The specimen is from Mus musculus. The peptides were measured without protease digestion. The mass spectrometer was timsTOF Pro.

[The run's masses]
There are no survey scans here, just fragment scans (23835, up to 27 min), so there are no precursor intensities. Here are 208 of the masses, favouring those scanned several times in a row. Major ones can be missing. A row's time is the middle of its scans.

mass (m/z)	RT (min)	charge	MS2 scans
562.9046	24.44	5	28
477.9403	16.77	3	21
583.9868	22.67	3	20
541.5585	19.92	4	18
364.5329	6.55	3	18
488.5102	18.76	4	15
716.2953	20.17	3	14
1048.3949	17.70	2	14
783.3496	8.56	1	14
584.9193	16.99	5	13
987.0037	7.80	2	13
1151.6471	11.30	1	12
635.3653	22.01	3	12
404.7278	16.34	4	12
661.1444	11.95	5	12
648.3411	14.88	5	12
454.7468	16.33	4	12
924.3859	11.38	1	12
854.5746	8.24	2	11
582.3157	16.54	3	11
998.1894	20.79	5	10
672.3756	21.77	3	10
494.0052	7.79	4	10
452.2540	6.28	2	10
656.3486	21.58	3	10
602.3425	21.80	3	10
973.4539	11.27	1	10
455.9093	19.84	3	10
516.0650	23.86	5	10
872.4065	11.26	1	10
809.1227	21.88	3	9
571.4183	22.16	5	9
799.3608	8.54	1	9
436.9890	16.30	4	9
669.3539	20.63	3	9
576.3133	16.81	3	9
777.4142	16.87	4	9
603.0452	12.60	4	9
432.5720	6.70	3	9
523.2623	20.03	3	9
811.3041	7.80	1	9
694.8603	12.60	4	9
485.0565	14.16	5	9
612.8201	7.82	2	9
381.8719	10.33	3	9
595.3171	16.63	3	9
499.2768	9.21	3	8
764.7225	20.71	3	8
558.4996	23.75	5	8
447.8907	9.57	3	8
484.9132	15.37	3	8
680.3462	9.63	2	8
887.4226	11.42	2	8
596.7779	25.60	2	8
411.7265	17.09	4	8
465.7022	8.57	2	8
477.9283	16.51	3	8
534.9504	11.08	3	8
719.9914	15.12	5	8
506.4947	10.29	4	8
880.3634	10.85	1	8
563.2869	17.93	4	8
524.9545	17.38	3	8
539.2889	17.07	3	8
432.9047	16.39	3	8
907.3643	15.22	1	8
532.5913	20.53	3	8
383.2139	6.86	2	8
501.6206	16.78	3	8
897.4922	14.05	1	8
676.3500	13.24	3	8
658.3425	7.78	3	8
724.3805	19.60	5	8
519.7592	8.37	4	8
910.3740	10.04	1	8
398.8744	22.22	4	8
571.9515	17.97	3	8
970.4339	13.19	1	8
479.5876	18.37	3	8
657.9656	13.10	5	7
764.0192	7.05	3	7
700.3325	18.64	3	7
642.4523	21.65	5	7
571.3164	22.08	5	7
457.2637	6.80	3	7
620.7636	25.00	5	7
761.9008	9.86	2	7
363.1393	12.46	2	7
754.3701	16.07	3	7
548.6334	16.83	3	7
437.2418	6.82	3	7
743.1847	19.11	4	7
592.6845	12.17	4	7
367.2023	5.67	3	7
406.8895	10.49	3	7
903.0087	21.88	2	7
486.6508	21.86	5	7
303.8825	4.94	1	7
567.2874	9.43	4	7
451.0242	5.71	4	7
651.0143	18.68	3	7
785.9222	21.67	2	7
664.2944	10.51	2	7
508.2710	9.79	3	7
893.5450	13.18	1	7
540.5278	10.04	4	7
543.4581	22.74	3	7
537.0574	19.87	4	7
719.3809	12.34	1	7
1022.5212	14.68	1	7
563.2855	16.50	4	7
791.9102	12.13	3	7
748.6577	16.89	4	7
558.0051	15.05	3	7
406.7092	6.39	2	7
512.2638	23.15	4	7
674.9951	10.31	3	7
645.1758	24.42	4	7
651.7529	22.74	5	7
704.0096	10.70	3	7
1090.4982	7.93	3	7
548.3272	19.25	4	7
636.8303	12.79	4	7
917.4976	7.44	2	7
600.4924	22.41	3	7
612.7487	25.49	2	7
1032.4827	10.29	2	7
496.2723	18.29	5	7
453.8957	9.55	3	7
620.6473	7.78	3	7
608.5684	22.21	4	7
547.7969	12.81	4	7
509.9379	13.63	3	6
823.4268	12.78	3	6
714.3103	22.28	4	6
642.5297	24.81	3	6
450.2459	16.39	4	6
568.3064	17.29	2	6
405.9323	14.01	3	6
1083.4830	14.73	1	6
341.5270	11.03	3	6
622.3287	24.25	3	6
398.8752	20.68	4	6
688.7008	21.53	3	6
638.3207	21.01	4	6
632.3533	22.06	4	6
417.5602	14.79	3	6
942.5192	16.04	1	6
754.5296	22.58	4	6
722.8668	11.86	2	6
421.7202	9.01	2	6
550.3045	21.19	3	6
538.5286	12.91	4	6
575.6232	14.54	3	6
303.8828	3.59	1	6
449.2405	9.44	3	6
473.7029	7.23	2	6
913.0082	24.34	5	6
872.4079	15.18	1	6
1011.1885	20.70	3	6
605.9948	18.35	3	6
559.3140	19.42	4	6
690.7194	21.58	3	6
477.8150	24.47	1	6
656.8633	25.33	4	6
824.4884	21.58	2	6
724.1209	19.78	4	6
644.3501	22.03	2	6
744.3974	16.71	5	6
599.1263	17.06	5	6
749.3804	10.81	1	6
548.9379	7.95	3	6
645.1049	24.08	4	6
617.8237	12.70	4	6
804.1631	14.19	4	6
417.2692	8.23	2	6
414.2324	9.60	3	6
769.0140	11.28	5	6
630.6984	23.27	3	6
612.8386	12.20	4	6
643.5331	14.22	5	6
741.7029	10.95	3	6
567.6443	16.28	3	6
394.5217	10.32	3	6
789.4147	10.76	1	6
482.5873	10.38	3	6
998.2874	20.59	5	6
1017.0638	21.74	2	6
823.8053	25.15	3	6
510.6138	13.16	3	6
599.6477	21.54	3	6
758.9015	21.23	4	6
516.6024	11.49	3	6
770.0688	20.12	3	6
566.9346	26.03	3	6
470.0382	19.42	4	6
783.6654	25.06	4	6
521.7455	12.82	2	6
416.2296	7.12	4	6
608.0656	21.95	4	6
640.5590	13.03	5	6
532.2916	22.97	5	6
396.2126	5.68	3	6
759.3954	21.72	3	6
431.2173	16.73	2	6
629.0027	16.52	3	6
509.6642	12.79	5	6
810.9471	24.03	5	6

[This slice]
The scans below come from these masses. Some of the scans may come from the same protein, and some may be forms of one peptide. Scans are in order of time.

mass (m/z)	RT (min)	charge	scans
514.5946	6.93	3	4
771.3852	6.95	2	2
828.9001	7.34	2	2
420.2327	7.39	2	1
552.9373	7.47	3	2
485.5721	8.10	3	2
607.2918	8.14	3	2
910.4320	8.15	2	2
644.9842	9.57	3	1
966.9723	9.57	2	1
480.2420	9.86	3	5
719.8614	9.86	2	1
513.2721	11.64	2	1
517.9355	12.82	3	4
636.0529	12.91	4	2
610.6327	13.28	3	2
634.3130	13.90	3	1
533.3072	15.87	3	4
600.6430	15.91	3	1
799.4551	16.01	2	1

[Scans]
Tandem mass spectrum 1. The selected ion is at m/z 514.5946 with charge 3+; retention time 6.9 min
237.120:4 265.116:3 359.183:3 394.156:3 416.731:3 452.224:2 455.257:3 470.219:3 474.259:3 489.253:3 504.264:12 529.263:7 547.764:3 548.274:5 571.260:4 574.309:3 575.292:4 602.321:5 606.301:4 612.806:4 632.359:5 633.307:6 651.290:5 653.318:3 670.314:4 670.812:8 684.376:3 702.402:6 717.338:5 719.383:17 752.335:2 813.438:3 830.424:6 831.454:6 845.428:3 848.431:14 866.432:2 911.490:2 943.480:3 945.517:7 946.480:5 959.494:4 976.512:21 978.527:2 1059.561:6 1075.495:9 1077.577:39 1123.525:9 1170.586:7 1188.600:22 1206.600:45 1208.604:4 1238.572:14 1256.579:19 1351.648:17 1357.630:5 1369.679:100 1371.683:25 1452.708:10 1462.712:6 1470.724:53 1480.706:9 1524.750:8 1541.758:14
Interpreted peaks:
| m/z | ion |
|---|---|
| 504.264 | y4 |
| 632.359 | y5 |
| 719.383 | y6 |
| 848.431 | y7 |
| 1077.577 | y9 |
| 1206.600 | y10 |
| 1369.679 | y11 |
| 1470.724 | y12 |
| 830.424 | y7-H2O |
| 959.494 | y8-NH3 |
| 1059.561 | y9-H2O |
| 1188.600 | y10-H2O |
| 1452.708 | y12-H2O |
| 575.292 | b10-NH3 2+ |
| 1541.758 | parent |
| 237.120 | internal-TY-CO |
| 265.116 | internal-TY |
| 394.156 | internal-TYE |
Peptide: ATYETKESKKEDL 0.99
Protein: Cofilin-1 (Cfl1, P18760) (or a close relative)

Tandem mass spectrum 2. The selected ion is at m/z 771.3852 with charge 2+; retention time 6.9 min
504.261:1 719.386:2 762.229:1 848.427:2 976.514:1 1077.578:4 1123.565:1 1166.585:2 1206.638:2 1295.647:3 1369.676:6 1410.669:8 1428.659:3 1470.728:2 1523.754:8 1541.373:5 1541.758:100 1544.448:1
Same neutral mass as scan 1, at another charge and at about the same time. Shared peaks include that scan's y4, y6, y7, y9, y11 and y12.
Interpreted peaks:
| m/z | ion |
|---|---|
| 504.261 | y4 |
| 719.386 | y6 |
| 848.427 | y7 |
| 976.514 | y8 |
| 1077.578 | y9 |
| 1206.638 | y10 |
| 1369.676 | y11 |
| 1470.728 | y12 |
| 1166.585 | b10 |
| 1295.647 | b11 |
| 1410.669 | b12 |
| 1541.758 | parent |
Peptide: ATYETKESKKEDL 0.99
Protein: Cofilin-1 (Cfl1, P18760) (or a close relative)

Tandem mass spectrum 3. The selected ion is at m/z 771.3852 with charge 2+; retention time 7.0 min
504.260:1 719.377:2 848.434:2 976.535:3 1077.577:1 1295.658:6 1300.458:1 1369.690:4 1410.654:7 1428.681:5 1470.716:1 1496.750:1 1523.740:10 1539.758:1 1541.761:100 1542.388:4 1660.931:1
The same precursor as scan 2 and at about the same time. Shared peaks include scan 2's b11, b12, y4, y7, y8, y9, y11 and y12.
Interpreted peaks:
| m/z | ion |
|---|---|
| 504.260 | y4 |
| 848.434 | y7 |
| 976.535 | y8 |
| 1077.577 | y9 |
| 1369.690 | y11 |
| 1470.716 | y12 |
| 1295.658 | b11 |
| 1410.654 | b12 |
| 1541.761 | parent |
Peptide: ATYETKESKKEDL 0.99
Protein: Cofilin-1 (Cfl1, P18760) (or a close relative)

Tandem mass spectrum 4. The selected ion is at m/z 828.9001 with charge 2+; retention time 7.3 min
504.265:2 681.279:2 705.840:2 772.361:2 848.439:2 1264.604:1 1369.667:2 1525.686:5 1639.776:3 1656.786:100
Against scan 1, this peptide measures about 115.02 Da heavier. Shared peaks include scan 1's y4, y7 and y11.
Interpreted peaks:
| m/z | ion |
|---|---|
| 504.265 | y4 |
| 848.439 | y7 |
| 1369.667 | y11 |
| 681.279 | b6 |
| 705.840 | b12 2+ |
| 1525.686 | b13 |
| 1264.604 | b11-NH3 |
| 1656.786 | parent |
Peptide: DATYETKESKKEDL 0.90
Protein: Cofilin-1 (Cfl1, P18760) (or a close relative)

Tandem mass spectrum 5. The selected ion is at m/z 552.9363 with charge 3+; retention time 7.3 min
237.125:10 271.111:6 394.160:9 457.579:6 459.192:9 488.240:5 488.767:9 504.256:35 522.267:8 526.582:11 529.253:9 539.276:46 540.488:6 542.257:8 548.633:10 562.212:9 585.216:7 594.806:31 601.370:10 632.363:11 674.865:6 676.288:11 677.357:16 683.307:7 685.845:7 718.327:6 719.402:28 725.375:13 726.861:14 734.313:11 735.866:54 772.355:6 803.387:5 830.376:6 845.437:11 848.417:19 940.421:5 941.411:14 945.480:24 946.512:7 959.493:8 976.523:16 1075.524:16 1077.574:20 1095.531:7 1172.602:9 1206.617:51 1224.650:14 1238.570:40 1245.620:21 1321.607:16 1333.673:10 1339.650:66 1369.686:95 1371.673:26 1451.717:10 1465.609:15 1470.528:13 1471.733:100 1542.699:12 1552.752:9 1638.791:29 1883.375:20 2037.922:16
Against scan 1, this peptide measures about 115.03 Da heavier. The peaks in common include scan 1's y5, y9, y10 and y11.
Interpreted peaks:
| m/z | ion |
|---|---|
| 632.363 | y5 |
| 719.402 | y6 |
| 976.523 | y8 |
| 488.767 | y8 2+ |
| 1077.574 | y9 |
| 1206.617 | y10 |
| 1369.686 | y11 |
| 735.866 | y12 2+ |
| 959.493 | y8-NH3 |
| 594.806 | y10-H2O 2+ |
| 726.861 | y12-H2O 2+ |
| 562.212 | b5-H2O |
| 394.160 | internal-TYE |
Peptide: DATYETKESKKEDL 0.99
Protein: Cofilin-1 (Cfl1, P18760) (or a close relative)

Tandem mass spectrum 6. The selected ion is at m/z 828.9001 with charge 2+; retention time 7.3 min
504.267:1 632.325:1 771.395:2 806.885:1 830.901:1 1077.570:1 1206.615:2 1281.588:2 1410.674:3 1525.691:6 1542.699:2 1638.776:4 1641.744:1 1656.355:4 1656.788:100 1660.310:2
Relative to scan 1, the neutral mass is about 115.02 Da heavier. The peaks in common include that scan's y4, y9 and y10.
Interpreted peaks:
| m/z | ion |
|---|---|
| 504.267 | y4 |
| 1077.570 | y9 |
| 1206.615 | y10 |
| 771.395 | y13 2+ |
| 1410.674 | b12 |
| 1525.691 | b13 |
| 632.325 | b11-H2O 2+ |
| 1656.788 | parent |
Peptide: DATYETKESKKEDL 0.90
Protein: Cofilin-1 (Cfl1, P18760) (or a close relative)

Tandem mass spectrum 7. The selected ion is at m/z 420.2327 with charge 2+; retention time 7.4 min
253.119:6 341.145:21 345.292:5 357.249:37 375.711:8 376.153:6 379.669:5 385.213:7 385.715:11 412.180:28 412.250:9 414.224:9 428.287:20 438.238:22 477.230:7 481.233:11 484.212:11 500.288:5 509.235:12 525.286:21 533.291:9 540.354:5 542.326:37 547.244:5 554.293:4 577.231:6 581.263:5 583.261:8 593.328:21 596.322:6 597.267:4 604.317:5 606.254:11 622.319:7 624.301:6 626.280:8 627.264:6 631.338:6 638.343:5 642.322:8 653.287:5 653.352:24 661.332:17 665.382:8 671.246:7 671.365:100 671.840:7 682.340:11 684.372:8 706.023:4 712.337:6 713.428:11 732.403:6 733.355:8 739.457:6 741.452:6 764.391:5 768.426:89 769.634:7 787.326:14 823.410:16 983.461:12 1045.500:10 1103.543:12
Interpreted peaks:
| m/z | ion |
|---|---|
| 357.249 | y3 |
| 428.287 | y4 |
| 542.326 | y5 |
| 671.365 | y6 |
| 768.426 | y7 |
| 412.180 | b4 |
| 653.352 | y6-H2O |
| 375.711 | y7-H2O 2+ |
| 341.145 | internal-PEN |
| 509.235 | internal-PENAP |
| 622.319 | internal-PENAPL |
Peptide: APENAPLK 0.98
Protein: Cofilin-1 (Cfl1, P18760)

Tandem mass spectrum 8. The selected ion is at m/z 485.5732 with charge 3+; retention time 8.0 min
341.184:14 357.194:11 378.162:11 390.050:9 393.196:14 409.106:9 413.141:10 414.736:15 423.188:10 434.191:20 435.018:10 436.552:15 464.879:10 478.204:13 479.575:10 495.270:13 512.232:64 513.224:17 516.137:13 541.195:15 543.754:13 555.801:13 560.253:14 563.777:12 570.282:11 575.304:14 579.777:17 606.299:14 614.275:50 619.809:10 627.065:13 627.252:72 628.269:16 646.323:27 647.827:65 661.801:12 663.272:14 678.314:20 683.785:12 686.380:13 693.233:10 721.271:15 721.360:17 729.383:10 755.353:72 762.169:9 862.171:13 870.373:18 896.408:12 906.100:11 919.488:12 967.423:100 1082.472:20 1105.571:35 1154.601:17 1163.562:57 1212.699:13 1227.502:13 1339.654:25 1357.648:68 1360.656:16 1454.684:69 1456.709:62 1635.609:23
Interpreted peaks:
| m/z | ion |
|---|---|
| 512.232 | y4 |
| 627.252 | y5 |
| 755.353 | y6 |
| 870.373 | y7 |
| 967.423 | y8 |
| 614.275 | y10 2+ |
| 678.314 | y11 2+ |
| 414.736 | b7 2+ |
| 646.323 | y11-CH4SO 2+ |
| 357.194 | b3-H2O |
| 479.575 | parent-H2O 3+ |
Peptide: VKM[Oxidation]LPDKDCRYA 0.99
Protein: Cofilin-1 (Cfl1, P18760)

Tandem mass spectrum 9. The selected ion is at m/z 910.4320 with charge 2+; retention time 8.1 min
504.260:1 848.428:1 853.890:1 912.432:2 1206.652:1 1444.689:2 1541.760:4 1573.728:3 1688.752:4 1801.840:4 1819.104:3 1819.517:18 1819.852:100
Against scan 4, the neutral mass is about 163.06 Da heavier. Shared peaks include that scan's y4 and y7. Moved by the same mass: that scan's b13 to 1688.752 (b14 here).
Interpreted peaks:
| m/z | ion |
|---|---|
| 504.260 | y4 |
| 848.428 | y7 |
| 1541.760 | y13 |
| 1444.689 | b12 |
| 1573.728 | b13 |
| 1688.752 | b14 |
| 1819.852 | parent |
Peptide: YDATYETKESKKEDL 0.90
Protein: Cofilin-1 (Cfl1, P18760) (or a close relative)

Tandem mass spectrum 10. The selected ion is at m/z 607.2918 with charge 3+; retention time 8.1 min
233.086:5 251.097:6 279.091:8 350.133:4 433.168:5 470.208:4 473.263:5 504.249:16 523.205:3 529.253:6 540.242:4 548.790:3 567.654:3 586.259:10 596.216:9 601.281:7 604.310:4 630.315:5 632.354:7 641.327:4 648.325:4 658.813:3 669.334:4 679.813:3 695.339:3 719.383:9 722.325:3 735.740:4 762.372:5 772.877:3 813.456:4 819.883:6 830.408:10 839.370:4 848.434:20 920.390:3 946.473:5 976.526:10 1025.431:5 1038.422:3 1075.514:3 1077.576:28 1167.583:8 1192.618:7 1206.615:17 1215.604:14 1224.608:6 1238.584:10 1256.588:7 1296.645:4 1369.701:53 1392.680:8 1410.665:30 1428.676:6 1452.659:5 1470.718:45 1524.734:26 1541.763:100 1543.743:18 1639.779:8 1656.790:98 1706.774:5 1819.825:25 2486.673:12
Relative to scan 5, the neutral mass is about 163.07 Da heavier. Recurring here: scan 5's y5, y8, y9 and y10.
Interpreted peaks:
| m/z | ion |
|---|---|
| 632.354 | y5 |
| 719.383 | y6 |
| 848.434 | y7 |
| 976.526 | y8 |
| 1077.576 | y9 |
| 1206.615 | y10 |
| 1470.718 | y12 |
| 1541.763 | y13 |
| 1656.790 | y14 |
| 350.133 | b3 |
| 1524.734 | y13-NH3 |
| 762.372 | y13-H2O 2+ |
| 1639.779 | y14-NH3 |
| 819.883 | y14-H2O 2+ |
| 433.168 | b4-H2O |
| 601.281 | parent-H2O 3+ |
Peptide: YDATYETKESKKEDL 0.99
Protein: Cofilin-1 (Cfl1, P18760) (or a close relative)

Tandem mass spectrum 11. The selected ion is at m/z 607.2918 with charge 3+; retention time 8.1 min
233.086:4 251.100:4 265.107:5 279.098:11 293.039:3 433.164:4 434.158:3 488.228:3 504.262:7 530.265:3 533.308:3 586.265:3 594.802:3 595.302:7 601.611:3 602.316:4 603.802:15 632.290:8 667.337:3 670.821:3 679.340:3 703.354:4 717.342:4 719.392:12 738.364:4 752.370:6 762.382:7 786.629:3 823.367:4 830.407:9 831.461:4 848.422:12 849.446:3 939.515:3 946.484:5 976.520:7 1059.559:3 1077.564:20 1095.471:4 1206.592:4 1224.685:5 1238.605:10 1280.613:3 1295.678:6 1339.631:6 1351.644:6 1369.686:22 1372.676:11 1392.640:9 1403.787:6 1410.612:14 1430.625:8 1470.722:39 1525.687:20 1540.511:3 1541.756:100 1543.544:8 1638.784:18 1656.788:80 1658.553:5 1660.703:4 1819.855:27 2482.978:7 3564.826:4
The same precursor as scan 10 and at about the same time. Recurring here: scan 10's y6, y7, y8, y9, y10, y12, y13 and y14.
Interpreted peaks:
| m/z | ion |
|---|---|
| 504.262 | y4 |
| 719.392 | y6 |
| 848.422 | y7 |
| 976.520 | y8 |
| 1077.564 | y9 |
| 1206.592 | y10 |
| 603.802 | y10 2+ |
| 1369.686 | y11 |
| 1470.722 | y12 |
| 1541.756 | y13 |
| 1656.788 | y14 |
| 279.098 | b2 |
| 830.407 | y7-H2O |
| 1059.559 | y9-H2O |
| 594.802 | y10-H2O 2+ |
| 595.302 | y10-NH3 2+ |
| 1351.644 | y11-H2O |
| 762.382 | y13-H2O 2+ |
| 1638.784 | y14-H2O |
| 433.164 | b4-H2O |
| 251.100 | a2 |
| 601.611 | parent-NH3 3+ |
| 1819.855 | parent |
| 488.228 | internal-ETKE |
Peptide: YDATYETKESKKEDL 0.99
Protein: Cofilin-1 (Cfl1, P18760) (or a close relative)

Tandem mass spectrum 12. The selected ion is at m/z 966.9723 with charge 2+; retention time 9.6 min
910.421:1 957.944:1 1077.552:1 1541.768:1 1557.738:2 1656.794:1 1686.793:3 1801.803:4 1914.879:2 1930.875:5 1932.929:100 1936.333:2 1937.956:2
Interpreted peaks:
| m/z | ion |
|---|---|
| 1541.768 | y13 |
| 1656.794 | y14 |
| 910.421 | y15 2+ |
| 1686.793 | b14 |
Peptide: LYDATYETKESKKEDL 0.90
Protein: Cofilin-1 (Cfl1, P18760) (or a close relative)

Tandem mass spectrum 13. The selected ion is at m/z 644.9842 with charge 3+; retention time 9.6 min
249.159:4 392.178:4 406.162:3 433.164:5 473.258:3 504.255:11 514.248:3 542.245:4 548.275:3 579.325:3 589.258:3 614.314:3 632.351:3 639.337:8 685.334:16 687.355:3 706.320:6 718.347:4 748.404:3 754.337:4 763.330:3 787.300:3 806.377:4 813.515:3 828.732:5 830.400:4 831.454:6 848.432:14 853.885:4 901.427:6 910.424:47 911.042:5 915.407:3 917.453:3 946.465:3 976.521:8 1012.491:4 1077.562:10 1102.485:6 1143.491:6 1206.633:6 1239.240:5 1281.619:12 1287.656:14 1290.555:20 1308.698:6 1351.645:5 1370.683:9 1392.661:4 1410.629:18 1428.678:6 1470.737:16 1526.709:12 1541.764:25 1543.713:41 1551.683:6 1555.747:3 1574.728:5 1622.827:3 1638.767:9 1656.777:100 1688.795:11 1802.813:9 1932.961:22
The same neutral mass as scan 12, at another charge and at about the same time. The peaks in common include scan 12's y13, y14 and y15 2+.
Interpreted peaks:
| m/z | ion |
|---|---|
| 504.255 | y4 |
| 632.351 | y5 |
| 848.432 | y7 |
| 976.521 | y8 |
| 1077.562 | y9 |
| 1206.633 | y10 |
| 685.334 | y11 2+ |
| 1470.737 | y12 |
| 1541.764 | y13 |
| 1656.777 | y14 |
| 910.424 | y15 2+ |
| 392.178 | b3 |
| 901.427 | b15 2+ |
| 1351.645 | y11-H2O |
| 1638.767 | y14-H2O |
| 1802.813 | y15-NH3 |
| 706.320 | b12-H2O 2+ |
| 249.159 | a2 |
Peptide: LYDATYETKESKKEDL 0.99
Protein: Cofilin-1 (Cfl1, P18760) (or a close relative)

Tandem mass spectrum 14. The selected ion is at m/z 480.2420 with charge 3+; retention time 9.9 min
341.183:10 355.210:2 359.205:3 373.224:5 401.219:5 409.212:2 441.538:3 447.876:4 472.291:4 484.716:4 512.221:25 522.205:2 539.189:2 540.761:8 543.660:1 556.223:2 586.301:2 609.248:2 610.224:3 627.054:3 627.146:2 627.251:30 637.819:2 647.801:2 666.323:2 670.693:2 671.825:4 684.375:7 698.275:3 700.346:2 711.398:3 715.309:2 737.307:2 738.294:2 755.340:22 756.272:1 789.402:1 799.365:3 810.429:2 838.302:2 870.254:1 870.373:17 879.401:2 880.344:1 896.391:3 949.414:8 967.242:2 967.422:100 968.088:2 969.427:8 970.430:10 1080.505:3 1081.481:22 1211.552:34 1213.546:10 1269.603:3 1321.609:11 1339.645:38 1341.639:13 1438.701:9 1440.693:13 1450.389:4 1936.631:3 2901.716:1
Compared with scan 8, the neutral mass is about 15.99 Da lighter. Recurring here: that scan's y4, y5, y6, y7 and y8.
Interpreted peaks:
| m/z | ion |
|---|---|
| 409.212 | y3 |
| 512.221 | y4 |
| 627.251 | y5 |
| 755.340 | y6 |
| 870.373 | y7 |
| 967.422 | y8 |
| 1080.505 | y9 |
| 540.761 | y9 2+ |
| 1211.552 | y10 |
| 1339.645 | y11 |
| 359.205 | b3 |
| 472.291 | b4 |
| 684.375 | b6 |
| 609.248 | y5-H2O |
| 610.224 | y5-NH3 |
| 949.414 | y8-H2O |
| 1321.609 | y11-H2O |
| 666.323 | b11-H2O 2+ |
| 1438.701 | parent |
| 373.224 | internal-KML |
| 715.309 | internal-PDKDCR |
Peptide: VKMLPDKDCRYA 0.99
Protein: Cofilin-1 (Cfl1, P18760)

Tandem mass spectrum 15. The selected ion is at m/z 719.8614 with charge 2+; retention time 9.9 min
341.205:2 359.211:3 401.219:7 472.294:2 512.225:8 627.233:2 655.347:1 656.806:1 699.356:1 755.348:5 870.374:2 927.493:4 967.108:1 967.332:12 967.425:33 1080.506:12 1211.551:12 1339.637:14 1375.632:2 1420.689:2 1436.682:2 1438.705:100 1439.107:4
Same neutral mass as scan 14, in a different charge state and at about the same time. Shared peaks include scan 14's b4, y4, y6, y7, y8, y9, y10 and y11.
Interpreted peaks:
| m/z | ion |
|---|---|
| 512.225 | y4 |
| 755.348 | y6 |
| 870.374 | y7 |
| 967.425 | y8 |
| 1080.506 | y9 |
| 1211.551 | y10 |
| 1339.637 | y11 |
| 359.211 | b3 |
| 472.294 | b4 |
| 927.493 | b8 |
| 1438.705 | parent |
Peptide: VKMLPDKDCRYA 0.99
Protein: Cofilin-1 (Cfl1, P18760)

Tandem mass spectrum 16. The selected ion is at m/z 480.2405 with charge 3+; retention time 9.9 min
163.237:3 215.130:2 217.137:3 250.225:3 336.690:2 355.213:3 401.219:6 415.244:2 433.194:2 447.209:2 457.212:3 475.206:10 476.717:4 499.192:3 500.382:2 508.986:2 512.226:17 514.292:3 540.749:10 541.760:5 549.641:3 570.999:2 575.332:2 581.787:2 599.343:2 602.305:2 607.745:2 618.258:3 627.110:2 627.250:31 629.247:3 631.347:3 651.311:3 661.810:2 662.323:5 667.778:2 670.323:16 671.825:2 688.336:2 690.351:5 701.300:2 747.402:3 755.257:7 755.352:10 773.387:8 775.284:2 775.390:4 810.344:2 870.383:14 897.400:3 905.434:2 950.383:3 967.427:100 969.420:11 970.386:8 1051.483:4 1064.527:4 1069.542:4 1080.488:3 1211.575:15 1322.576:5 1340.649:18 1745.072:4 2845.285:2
Same precursor as scan 14 and at about the same time. Recurring here: that scan's y4, y5, y6, y7, y8 and y10.
Interpreted peaks:
| m/z | ion |
|---|---|
| 512.226 | y4 |
| 627.250 | y5 |
| 755.352 | y6 |
| 870.383 | y7 |
| 967.427 | y8 |
| 1211.575 | y10 |
| 670.323 | y11 2+ |
| 475.206 | y8-H2O 2+ |
| 661.810 | y11-NH3 2+ |
| 457.212 | internal-MLPD |
Peptide: VKMLPDKDCRYA 0.99
Protein: Cofilin-1 (Cfl1, P18760)

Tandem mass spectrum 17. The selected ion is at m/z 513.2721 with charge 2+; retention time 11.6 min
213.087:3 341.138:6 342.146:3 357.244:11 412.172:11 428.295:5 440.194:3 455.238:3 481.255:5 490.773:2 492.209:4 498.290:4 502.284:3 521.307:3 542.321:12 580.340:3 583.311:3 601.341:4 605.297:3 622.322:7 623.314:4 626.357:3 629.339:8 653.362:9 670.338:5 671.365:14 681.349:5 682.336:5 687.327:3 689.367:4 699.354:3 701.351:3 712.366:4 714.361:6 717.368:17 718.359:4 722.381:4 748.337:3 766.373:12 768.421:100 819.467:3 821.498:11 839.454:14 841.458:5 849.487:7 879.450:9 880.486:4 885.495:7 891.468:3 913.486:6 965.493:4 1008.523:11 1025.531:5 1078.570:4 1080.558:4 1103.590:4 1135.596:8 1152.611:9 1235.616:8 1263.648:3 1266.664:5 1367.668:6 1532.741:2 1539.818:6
Compared with scan 7, this peptide measures about 186.08 Da heavier. Shared peaks include that scan's y3, y4, y5, y6 and y7.
Interpreted peaks:
| m/z | ion |
|---|---|
| 357.244 | y3 |
| 428.295 | y4 |
| 542.321 | y5 |
| 671.365 | y6 |
| 768.421 | y7 |
| 839.454 | y8 |
| 879.450 | b8 |
| 653.362 | y6-H2O |
| 748.337 | b7-H2O |
| 1025.531 | parent |
Peptide: WAPENAPLK 0.99
Protein: Cofilin-1 (Cfl1, P18760)

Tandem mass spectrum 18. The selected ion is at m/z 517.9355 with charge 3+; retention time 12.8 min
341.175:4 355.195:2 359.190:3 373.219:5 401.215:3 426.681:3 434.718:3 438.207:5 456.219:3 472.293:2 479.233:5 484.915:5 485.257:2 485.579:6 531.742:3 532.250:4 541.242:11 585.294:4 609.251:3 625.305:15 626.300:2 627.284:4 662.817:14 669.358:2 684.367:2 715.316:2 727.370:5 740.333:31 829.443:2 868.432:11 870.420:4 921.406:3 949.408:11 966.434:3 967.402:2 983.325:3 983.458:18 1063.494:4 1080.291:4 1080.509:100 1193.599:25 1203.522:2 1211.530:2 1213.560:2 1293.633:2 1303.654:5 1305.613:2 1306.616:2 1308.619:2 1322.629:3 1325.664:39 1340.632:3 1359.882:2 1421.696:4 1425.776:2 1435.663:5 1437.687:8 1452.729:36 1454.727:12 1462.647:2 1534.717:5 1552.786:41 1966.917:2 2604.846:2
Relative to scan 15, the neutral mass is about 113.08 Da heavier. The peaks in common include that scan's b4. Moved by the same mass: that scan's y4 to 625.305 (y5 here), y6 to 868.432 (y7 here), y7 to 983.458 (y8 here), y8 to 1080.509 (y9 here), y9 to 1193.599 (y10 here).
Interpreted peaks:
| m/z | ion |
|---|---|
| 625.305 | y5 |
| 740.333 | y6 |
| 868.432 | y7 |
| 434.718 | y7 2+ |
| 983.458 | y8 |
| 1080.509 | y9 |
| 1193.599 | y10 |
| 662.817 | y11 2+ |
| 1452.729 | y12 |
| 484.915 | y12 3+ |
| 472.293 | b4 |
| 684.367 | b6 |
| 966.434 | y8-NH3 |
| 1063.494 | y9-NH3 |
| 532.250 | y9-NH3 2+ |
| 1306.616 | y11-H2O |
| 585.294 | b10-NH3 2+ |
| 715.316 | internal-PDKDCR |
Peptide: VKMLPDKDCRYAL 0.99
Protein: Cofilin-1 (Cfl1, P18760)

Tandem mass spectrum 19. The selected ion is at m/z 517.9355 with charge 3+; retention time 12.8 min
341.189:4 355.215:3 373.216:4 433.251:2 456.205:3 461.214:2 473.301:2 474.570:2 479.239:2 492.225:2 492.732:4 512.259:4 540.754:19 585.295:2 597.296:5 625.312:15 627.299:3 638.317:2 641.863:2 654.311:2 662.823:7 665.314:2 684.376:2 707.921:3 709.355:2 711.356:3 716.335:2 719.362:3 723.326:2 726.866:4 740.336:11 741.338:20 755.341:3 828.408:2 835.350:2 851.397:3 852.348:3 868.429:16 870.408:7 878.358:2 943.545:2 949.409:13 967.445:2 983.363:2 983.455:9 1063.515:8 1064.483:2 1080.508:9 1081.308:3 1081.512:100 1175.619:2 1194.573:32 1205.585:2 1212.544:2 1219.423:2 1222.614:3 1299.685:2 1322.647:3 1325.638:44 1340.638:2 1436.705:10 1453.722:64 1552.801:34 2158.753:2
Same precursor as scan 18 and at about the same time. Shared peaks include that scan's b6, y5, y6, y7, y8, y9 and y11 2+.
Interpreted peaks:
| m/z | ion |
|---|---|
| 625.312 | y5 |
| 740.336 | y6 |
| 868.429 | y7 |
| 983.455 | y8 |
| 492.225 | y8 2+ |
| 1080.508 | y9 |
| 540.754 | y9 2+ |
| 597.296 | y10 2+ |
| 662.823 | y11 2+ |
| 726.866 | y12 2+ |
| 684.376 | b6 |
| 723.326 | y6-NH3 |
| 851.397 | y7-NH3 |
| 654.311 | y11-NH3 2+ |
| 585.295 | b10-NH3 2+ |
| 512.259 | parent-NH3 3+ |
| 456.205 | internal-PDKD |
Peptide: VKMLPDKDCRYAL 0.99
Protein: Cofilin-1 (Cfl1, P18760)

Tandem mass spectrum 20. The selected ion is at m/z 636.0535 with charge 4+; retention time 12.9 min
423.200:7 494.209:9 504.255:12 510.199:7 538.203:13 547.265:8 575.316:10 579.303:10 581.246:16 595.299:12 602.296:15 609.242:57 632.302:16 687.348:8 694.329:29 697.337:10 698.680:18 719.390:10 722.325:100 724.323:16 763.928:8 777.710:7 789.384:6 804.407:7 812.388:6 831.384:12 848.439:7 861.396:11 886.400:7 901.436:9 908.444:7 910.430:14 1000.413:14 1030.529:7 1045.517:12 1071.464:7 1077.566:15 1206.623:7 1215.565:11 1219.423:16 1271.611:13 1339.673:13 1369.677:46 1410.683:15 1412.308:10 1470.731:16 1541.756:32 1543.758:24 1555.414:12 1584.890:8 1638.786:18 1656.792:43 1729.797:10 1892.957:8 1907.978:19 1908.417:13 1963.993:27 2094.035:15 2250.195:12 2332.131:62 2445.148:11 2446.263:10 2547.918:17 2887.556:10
Against scan 13, this peptide measures about 608.25 Da heavier. Shared peaks include scan 13's y7, y9, y10, y12, y13, y14 and y15 2+. Moved by the same mass: that scan's b3 to 1000.413 (b8 here).
Interpreted peaks:
| m/z | ion |
|---|---|
| 719.390 | y6 |
| 848.439 | y7 |
| 1077.566 | y9 |
| 1206.623 | y10 |
| 1369.677 | y11 |
| 1470.731 | y12 |
| 1541.756 | y13 |
| 1656.792 | y14 |
| 910.430 | y15 2+ |
| 538.203 | b4 |
| 609.242 | b5 |
| 722.325 | b6 |
| 1000.413 | b8 |
| 1071.464 | b9 |
| 595.299 | y10-NH3 2+ |
| 1638.786 | y14-H2O |
| 901.436 | y15-H2O 2+ |
| 581.246 | a5 |
| 694.329 | a6 |
Peptide: DCRYALYDATYETKESKKEDL 0.99
Protein: Cofilin-1 (Cfl1, P18760) (or a close relative)

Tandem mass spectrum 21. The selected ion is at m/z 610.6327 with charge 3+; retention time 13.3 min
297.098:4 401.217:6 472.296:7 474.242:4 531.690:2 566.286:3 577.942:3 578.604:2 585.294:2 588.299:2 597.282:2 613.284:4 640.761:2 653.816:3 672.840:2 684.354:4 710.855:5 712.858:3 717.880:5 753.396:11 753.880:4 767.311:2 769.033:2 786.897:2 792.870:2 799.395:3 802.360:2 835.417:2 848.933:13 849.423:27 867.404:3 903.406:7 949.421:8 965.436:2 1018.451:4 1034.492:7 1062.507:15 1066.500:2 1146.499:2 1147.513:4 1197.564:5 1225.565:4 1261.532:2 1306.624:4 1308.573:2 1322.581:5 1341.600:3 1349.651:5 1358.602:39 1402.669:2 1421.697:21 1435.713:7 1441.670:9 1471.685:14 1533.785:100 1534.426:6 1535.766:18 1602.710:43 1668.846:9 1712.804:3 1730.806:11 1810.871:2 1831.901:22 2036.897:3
Relative to scan 18, the neutral mass is about 278.09 Da heavier. Recurring here: that scan's b4. Shifted by that mass: scan 18's y5 to 903.406 (y7 here), y8 to 1261.532 (y10 here), y9 to 1358.602 (y11 here), y10 to 1471.685 (y12 here), y12 to 1730.806 (y14 here).
Interpreted peaks:
| m/z | ion |
|---|---|
| 903.406 | y7 |
| 1261.532 | y10 |
| 1358.602 | y11 |
| 1471.685 | y12 |
| 1602.710 | y13 |
| 1730.806 | y14 |
| 472.296 | b4 |
| 1349.651 | b11 |
| 710.855 | b12 2+ |
| 1533.785 | b13 |
| 848.933 | b14 2+ |
| 1341.600 | y11-NH3 |
| 792.870 | y13-H2O 2+ |
| 1712.804 | y14-H2O |
| 585.294 | b10-NH3 2+ |
| 1402.669 | b12-H2O |
Peptide: VKMLPDKDCRYALYD 0.99
Protein: Cofilin-1 (Cfl1, P18760)

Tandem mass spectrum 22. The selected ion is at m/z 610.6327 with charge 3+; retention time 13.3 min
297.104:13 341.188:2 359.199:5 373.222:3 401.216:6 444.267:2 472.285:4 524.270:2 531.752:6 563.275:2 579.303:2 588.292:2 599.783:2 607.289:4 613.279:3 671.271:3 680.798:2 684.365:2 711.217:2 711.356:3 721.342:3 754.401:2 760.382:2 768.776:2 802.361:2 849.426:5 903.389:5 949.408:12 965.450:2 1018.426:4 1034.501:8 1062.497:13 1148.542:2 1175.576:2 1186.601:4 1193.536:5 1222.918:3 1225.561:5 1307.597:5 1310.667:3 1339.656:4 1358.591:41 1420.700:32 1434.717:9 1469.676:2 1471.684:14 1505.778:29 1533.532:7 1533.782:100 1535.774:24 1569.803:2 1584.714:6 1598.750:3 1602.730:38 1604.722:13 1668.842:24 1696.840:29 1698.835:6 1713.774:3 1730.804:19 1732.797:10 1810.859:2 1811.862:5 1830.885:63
Same precursor as scan 21 and at about the same time. Shared peaks include scan 21's b4, b13, y7, y11, y12, y13 and y14.
Interpreted peaks:
| m/z | ion |
|---|---|
| 297.104 | y2 |
| 903.389 | y7 |
| 1018.426 | y8 |
| 1358.591 | y11 |
| 1471.684 | y12 |
| 1602.730 | y13 |
| 1730.804 | y14 |
| 472.285 | b4 |
| 684.365 | b6 |
| 1186.601 | b10 |
| 1420.700 | b12 |
| 1533.782 | b13 |
| 1696.840 | b14 |
| 1584.714 | y13-H2O |
| 1713.774 | y14-NH3 |
| 1505.778 | a13 |
| 1668.842 | a14 |
| 373.222 | internal-KML |
Peptide: VKMLPDKDCRYALYD 0.99
Protein: Cofilin-1 (Cfl1, P18760)

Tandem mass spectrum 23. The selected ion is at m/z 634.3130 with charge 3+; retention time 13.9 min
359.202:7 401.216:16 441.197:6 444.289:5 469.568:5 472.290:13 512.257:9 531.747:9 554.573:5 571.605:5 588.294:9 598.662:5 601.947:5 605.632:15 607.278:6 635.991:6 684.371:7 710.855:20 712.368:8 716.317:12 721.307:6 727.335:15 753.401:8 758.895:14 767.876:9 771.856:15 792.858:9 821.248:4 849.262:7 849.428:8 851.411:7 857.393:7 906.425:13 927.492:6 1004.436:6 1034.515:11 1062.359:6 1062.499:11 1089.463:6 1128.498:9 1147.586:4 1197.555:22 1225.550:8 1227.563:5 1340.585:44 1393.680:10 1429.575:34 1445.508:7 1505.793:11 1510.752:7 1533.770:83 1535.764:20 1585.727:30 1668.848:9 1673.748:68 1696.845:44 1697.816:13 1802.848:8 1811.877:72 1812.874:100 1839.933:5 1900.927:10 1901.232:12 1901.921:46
Compared with scan 21, the neutral mass is about 71.04 Da heavier. The peaks in common include scan 21's b4, b12 2+ and b13. Moved by the same mass: scan 21's y13 to 1673.748 (y14 here).
Interpreted peaks:
| m/z | ion |
|---|---|
| 1089.463 | y9 |
| 771.856 | y13 2+ |
| 1673.748 | y14 |
| 359.202 | b3 |
| 472.290 | b4 |
| 684.371 | b6 |
| 927.492 | b8 |
| 710.855 | b12 2+ |
| 1533.770 | b13 |
| 1696.845 | b14 |
| 1811.877 | b15 |
| 906.425 | b15 2+ |
| 758.895 | b13-NH3 2+ |
| 1505.793 | a13 |
| 1668.848 | a14 |
| 1900.927 | parent |
| 1812.874 | b15 iso1 |
Peptide: VKMLPDKDCRYALYDA 0.99
Protein: Cofilin-1 (Cfl1, P18760)

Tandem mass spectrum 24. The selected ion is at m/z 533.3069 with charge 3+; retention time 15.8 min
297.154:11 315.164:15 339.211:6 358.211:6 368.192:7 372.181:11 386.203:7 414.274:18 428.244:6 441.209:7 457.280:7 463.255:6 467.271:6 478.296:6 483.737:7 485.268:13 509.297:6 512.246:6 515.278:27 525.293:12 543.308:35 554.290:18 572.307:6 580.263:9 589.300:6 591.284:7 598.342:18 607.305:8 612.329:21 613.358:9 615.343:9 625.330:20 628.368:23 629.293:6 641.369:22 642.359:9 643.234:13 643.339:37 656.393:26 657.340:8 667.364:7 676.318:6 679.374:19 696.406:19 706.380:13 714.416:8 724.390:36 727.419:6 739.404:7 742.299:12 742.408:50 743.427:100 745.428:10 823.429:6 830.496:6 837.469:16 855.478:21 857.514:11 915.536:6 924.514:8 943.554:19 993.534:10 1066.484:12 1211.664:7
Interpreted peaks:
| m/z | ion |
|---|---|
| 414.274 | y4 |
| 543.308 | y5 |
| 656.393 | y6 |
| 743.427 | y7 |
| 478.296 | y9 2+ |
| 428.244 | b4 |
| 485.268 | b5 |
| 572.307 | b6 |
| 643.339 | b7 |
| 742.408 | b8 |
| 855.478 | b9 |
| 525.293 | y5-H2O |
| 554.290 | b6-H2O |
| 625.330 | b7-H2O |
| 724.390 | b8-H2O |
| 837.469 | b9-H2O |
| 924.514 | b10-H2O |
| 463.255 | b10-NH3 2+ |
| 612.329 | b13-H2O 2+ |
| 615.343 | a7 |
| 714.416 | a8 |
| 297.154 | internal-EGK-H2O |
| 315.164 | internal-EGK |
Peptide: EKLGGSAVISLEGKPL 0.98
Protein: Cofilin-1 (Cfl1, P18760)

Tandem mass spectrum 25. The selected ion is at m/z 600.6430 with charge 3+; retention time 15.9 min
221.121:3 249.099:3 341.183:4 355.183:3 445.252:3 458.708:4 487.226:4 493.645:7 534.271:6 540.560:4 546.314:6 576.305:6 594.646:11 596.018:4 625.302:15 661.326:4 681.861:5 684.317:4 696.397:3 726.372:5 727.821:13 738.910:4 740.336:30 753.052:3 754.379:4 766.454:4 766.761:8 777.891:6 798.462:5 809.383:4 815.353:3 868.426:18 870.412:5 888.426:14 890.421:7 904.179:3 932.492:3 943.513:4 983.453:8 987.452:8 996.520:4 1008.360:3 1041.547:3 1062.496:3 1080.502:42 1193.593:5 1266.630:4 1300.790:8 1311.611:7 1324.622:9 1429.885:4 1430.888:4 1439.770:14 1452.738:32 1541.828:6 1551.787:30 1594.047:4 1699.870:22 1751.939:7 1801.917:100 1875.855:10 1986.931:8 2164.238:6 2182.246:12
Relative to scan 18, the neutral mass is about 248.12 Da heavier. The peaks in common include scan 18's y5, y6, y7, y8, y9, y10 and y12. Shifted by that mass: scan 18's b6 to 932.492 (b8 here).
Interpreted peaks:
| m/z | ion |
|---|---|
| 625.302 | y5 |
| 740.336 | y6 |
| 868.426 | y7 |
| 983.453 | y8 |
| 1080.502 | y9 |
| 1193.593 | y10 |
| 1324.622 | y11 |
| 1452.738 | y12 |
| 1551.787 | y13 |
| 932.492 | b8 |
| 1062.496 | y9-H2O |
| 594.646 | parent-H2O 3+ |
Peptide: TFVKMLPDKDCRYAL 0.99
Protein: Cofilin-1 (Cfl1, P18760)

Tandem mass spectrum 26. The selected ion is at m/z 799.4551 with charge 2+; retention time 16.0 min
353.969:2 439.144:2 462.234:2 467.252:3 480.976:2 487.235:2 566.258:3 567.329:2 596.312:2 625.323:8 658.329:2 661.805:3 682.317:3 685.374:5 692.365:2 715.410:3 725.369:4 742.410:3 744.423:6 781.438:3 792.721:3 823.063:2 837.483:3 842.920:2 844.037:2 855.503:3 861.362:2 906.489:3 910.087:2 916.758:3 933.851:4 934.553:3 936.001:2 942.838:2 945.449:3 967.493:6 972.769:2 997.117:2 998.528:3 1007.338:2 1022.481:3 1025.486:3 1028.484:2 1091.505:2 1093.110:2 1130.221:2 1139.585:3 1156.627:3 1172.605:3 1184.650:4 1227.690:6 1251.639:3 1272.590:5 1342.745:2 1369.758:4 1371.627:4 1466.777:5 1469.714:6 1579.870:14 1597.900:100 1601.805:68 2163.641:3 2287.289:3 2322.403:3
Interpreted peaks:
| m/z | ion |
|---|---|
| 1227.690 | y13 |
| 742.410 | b8 |
| 855.503 | b9 |
| 1184.650 | b12 |
| 1369.758 | b14 |
| 467.252 | b5-H2O |
| 625.323 | b7-H2O |
| 725.369 | b8-NH3 |
| 837.483 | b9-H2O |
Peptide: EKLGGSAVISLEGKPL 0.90
Protein: Cofilin-1 (Cfl1, P18760)

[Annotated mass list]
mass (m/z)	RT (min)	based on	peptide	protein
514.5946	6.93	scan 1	ATYETKESKKEDL	Cfl1 (or a close relative)
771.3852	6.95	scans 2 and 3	ATYETKESKKEDL	Cfl1 (or a close relative)
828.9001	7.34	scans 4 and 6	DATYETKESKKEDL	Cfl1 (or a close relative)
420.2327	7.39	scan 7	APENAPLK	Cfl1
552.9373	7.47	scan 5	DATYETKESKKEDL	Cfl1 (or a close relative)
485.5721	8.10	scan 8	VKM[Oxidation]LPDKDCRYA	Cfl1
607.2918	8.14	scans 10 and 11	YDATYETKESKKEDL	Cfl1 (or a close relative)
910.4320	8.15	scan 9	YDATYETKESKKEDL	Cfl1 (or a close relative)
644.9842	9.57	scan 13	LYDATYETKESKKEDL	Cfl1 (or a close relative)
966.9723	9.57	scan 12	LYDATYETKESKKEDL	Cfl1 (or a close relative)
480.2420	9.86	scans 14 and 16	VKMLPDKDCRYA	Cfl1
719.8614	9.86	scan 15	VKMLPDKDCRYA	Cfl1
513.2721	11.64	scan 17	WAPENAPLK	Cfl1
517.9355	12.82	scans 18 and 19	VKMLPDKDCRYAL	Cfl1
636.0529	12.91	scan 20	DCRYALYDATYETKESKKEDL	Cfl1 (or a close relative)
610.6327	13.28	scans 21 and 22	VKMLPDKDCRYALYD	Cfl1
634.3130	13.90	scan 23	VKMLPDKDCRYALYDA	Cfl1
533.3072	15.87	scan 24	EKLGGSAVISLEGKPL	Cfl1
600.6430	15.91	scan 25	TFVKMLPDKDCRYAL	Cfl1
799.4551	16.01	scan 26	EKLGGSAVISLEGKPL	Cfl1

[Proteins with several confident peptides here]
- Scans 1, 2, 3, 4, 5, 6, 7, 8, 9, 10, 11, 12, 13, 14, 15, 16, 17, 18, 19, 20, 21, 22, 23, 24, 25 and 26: 13 peptides of Cofilin-1 (Cfl1, P18760). These scans cover residues 70-99, 104-112 and 151-166 of its 166 residues. 5 of the peptides could also come from a close relative.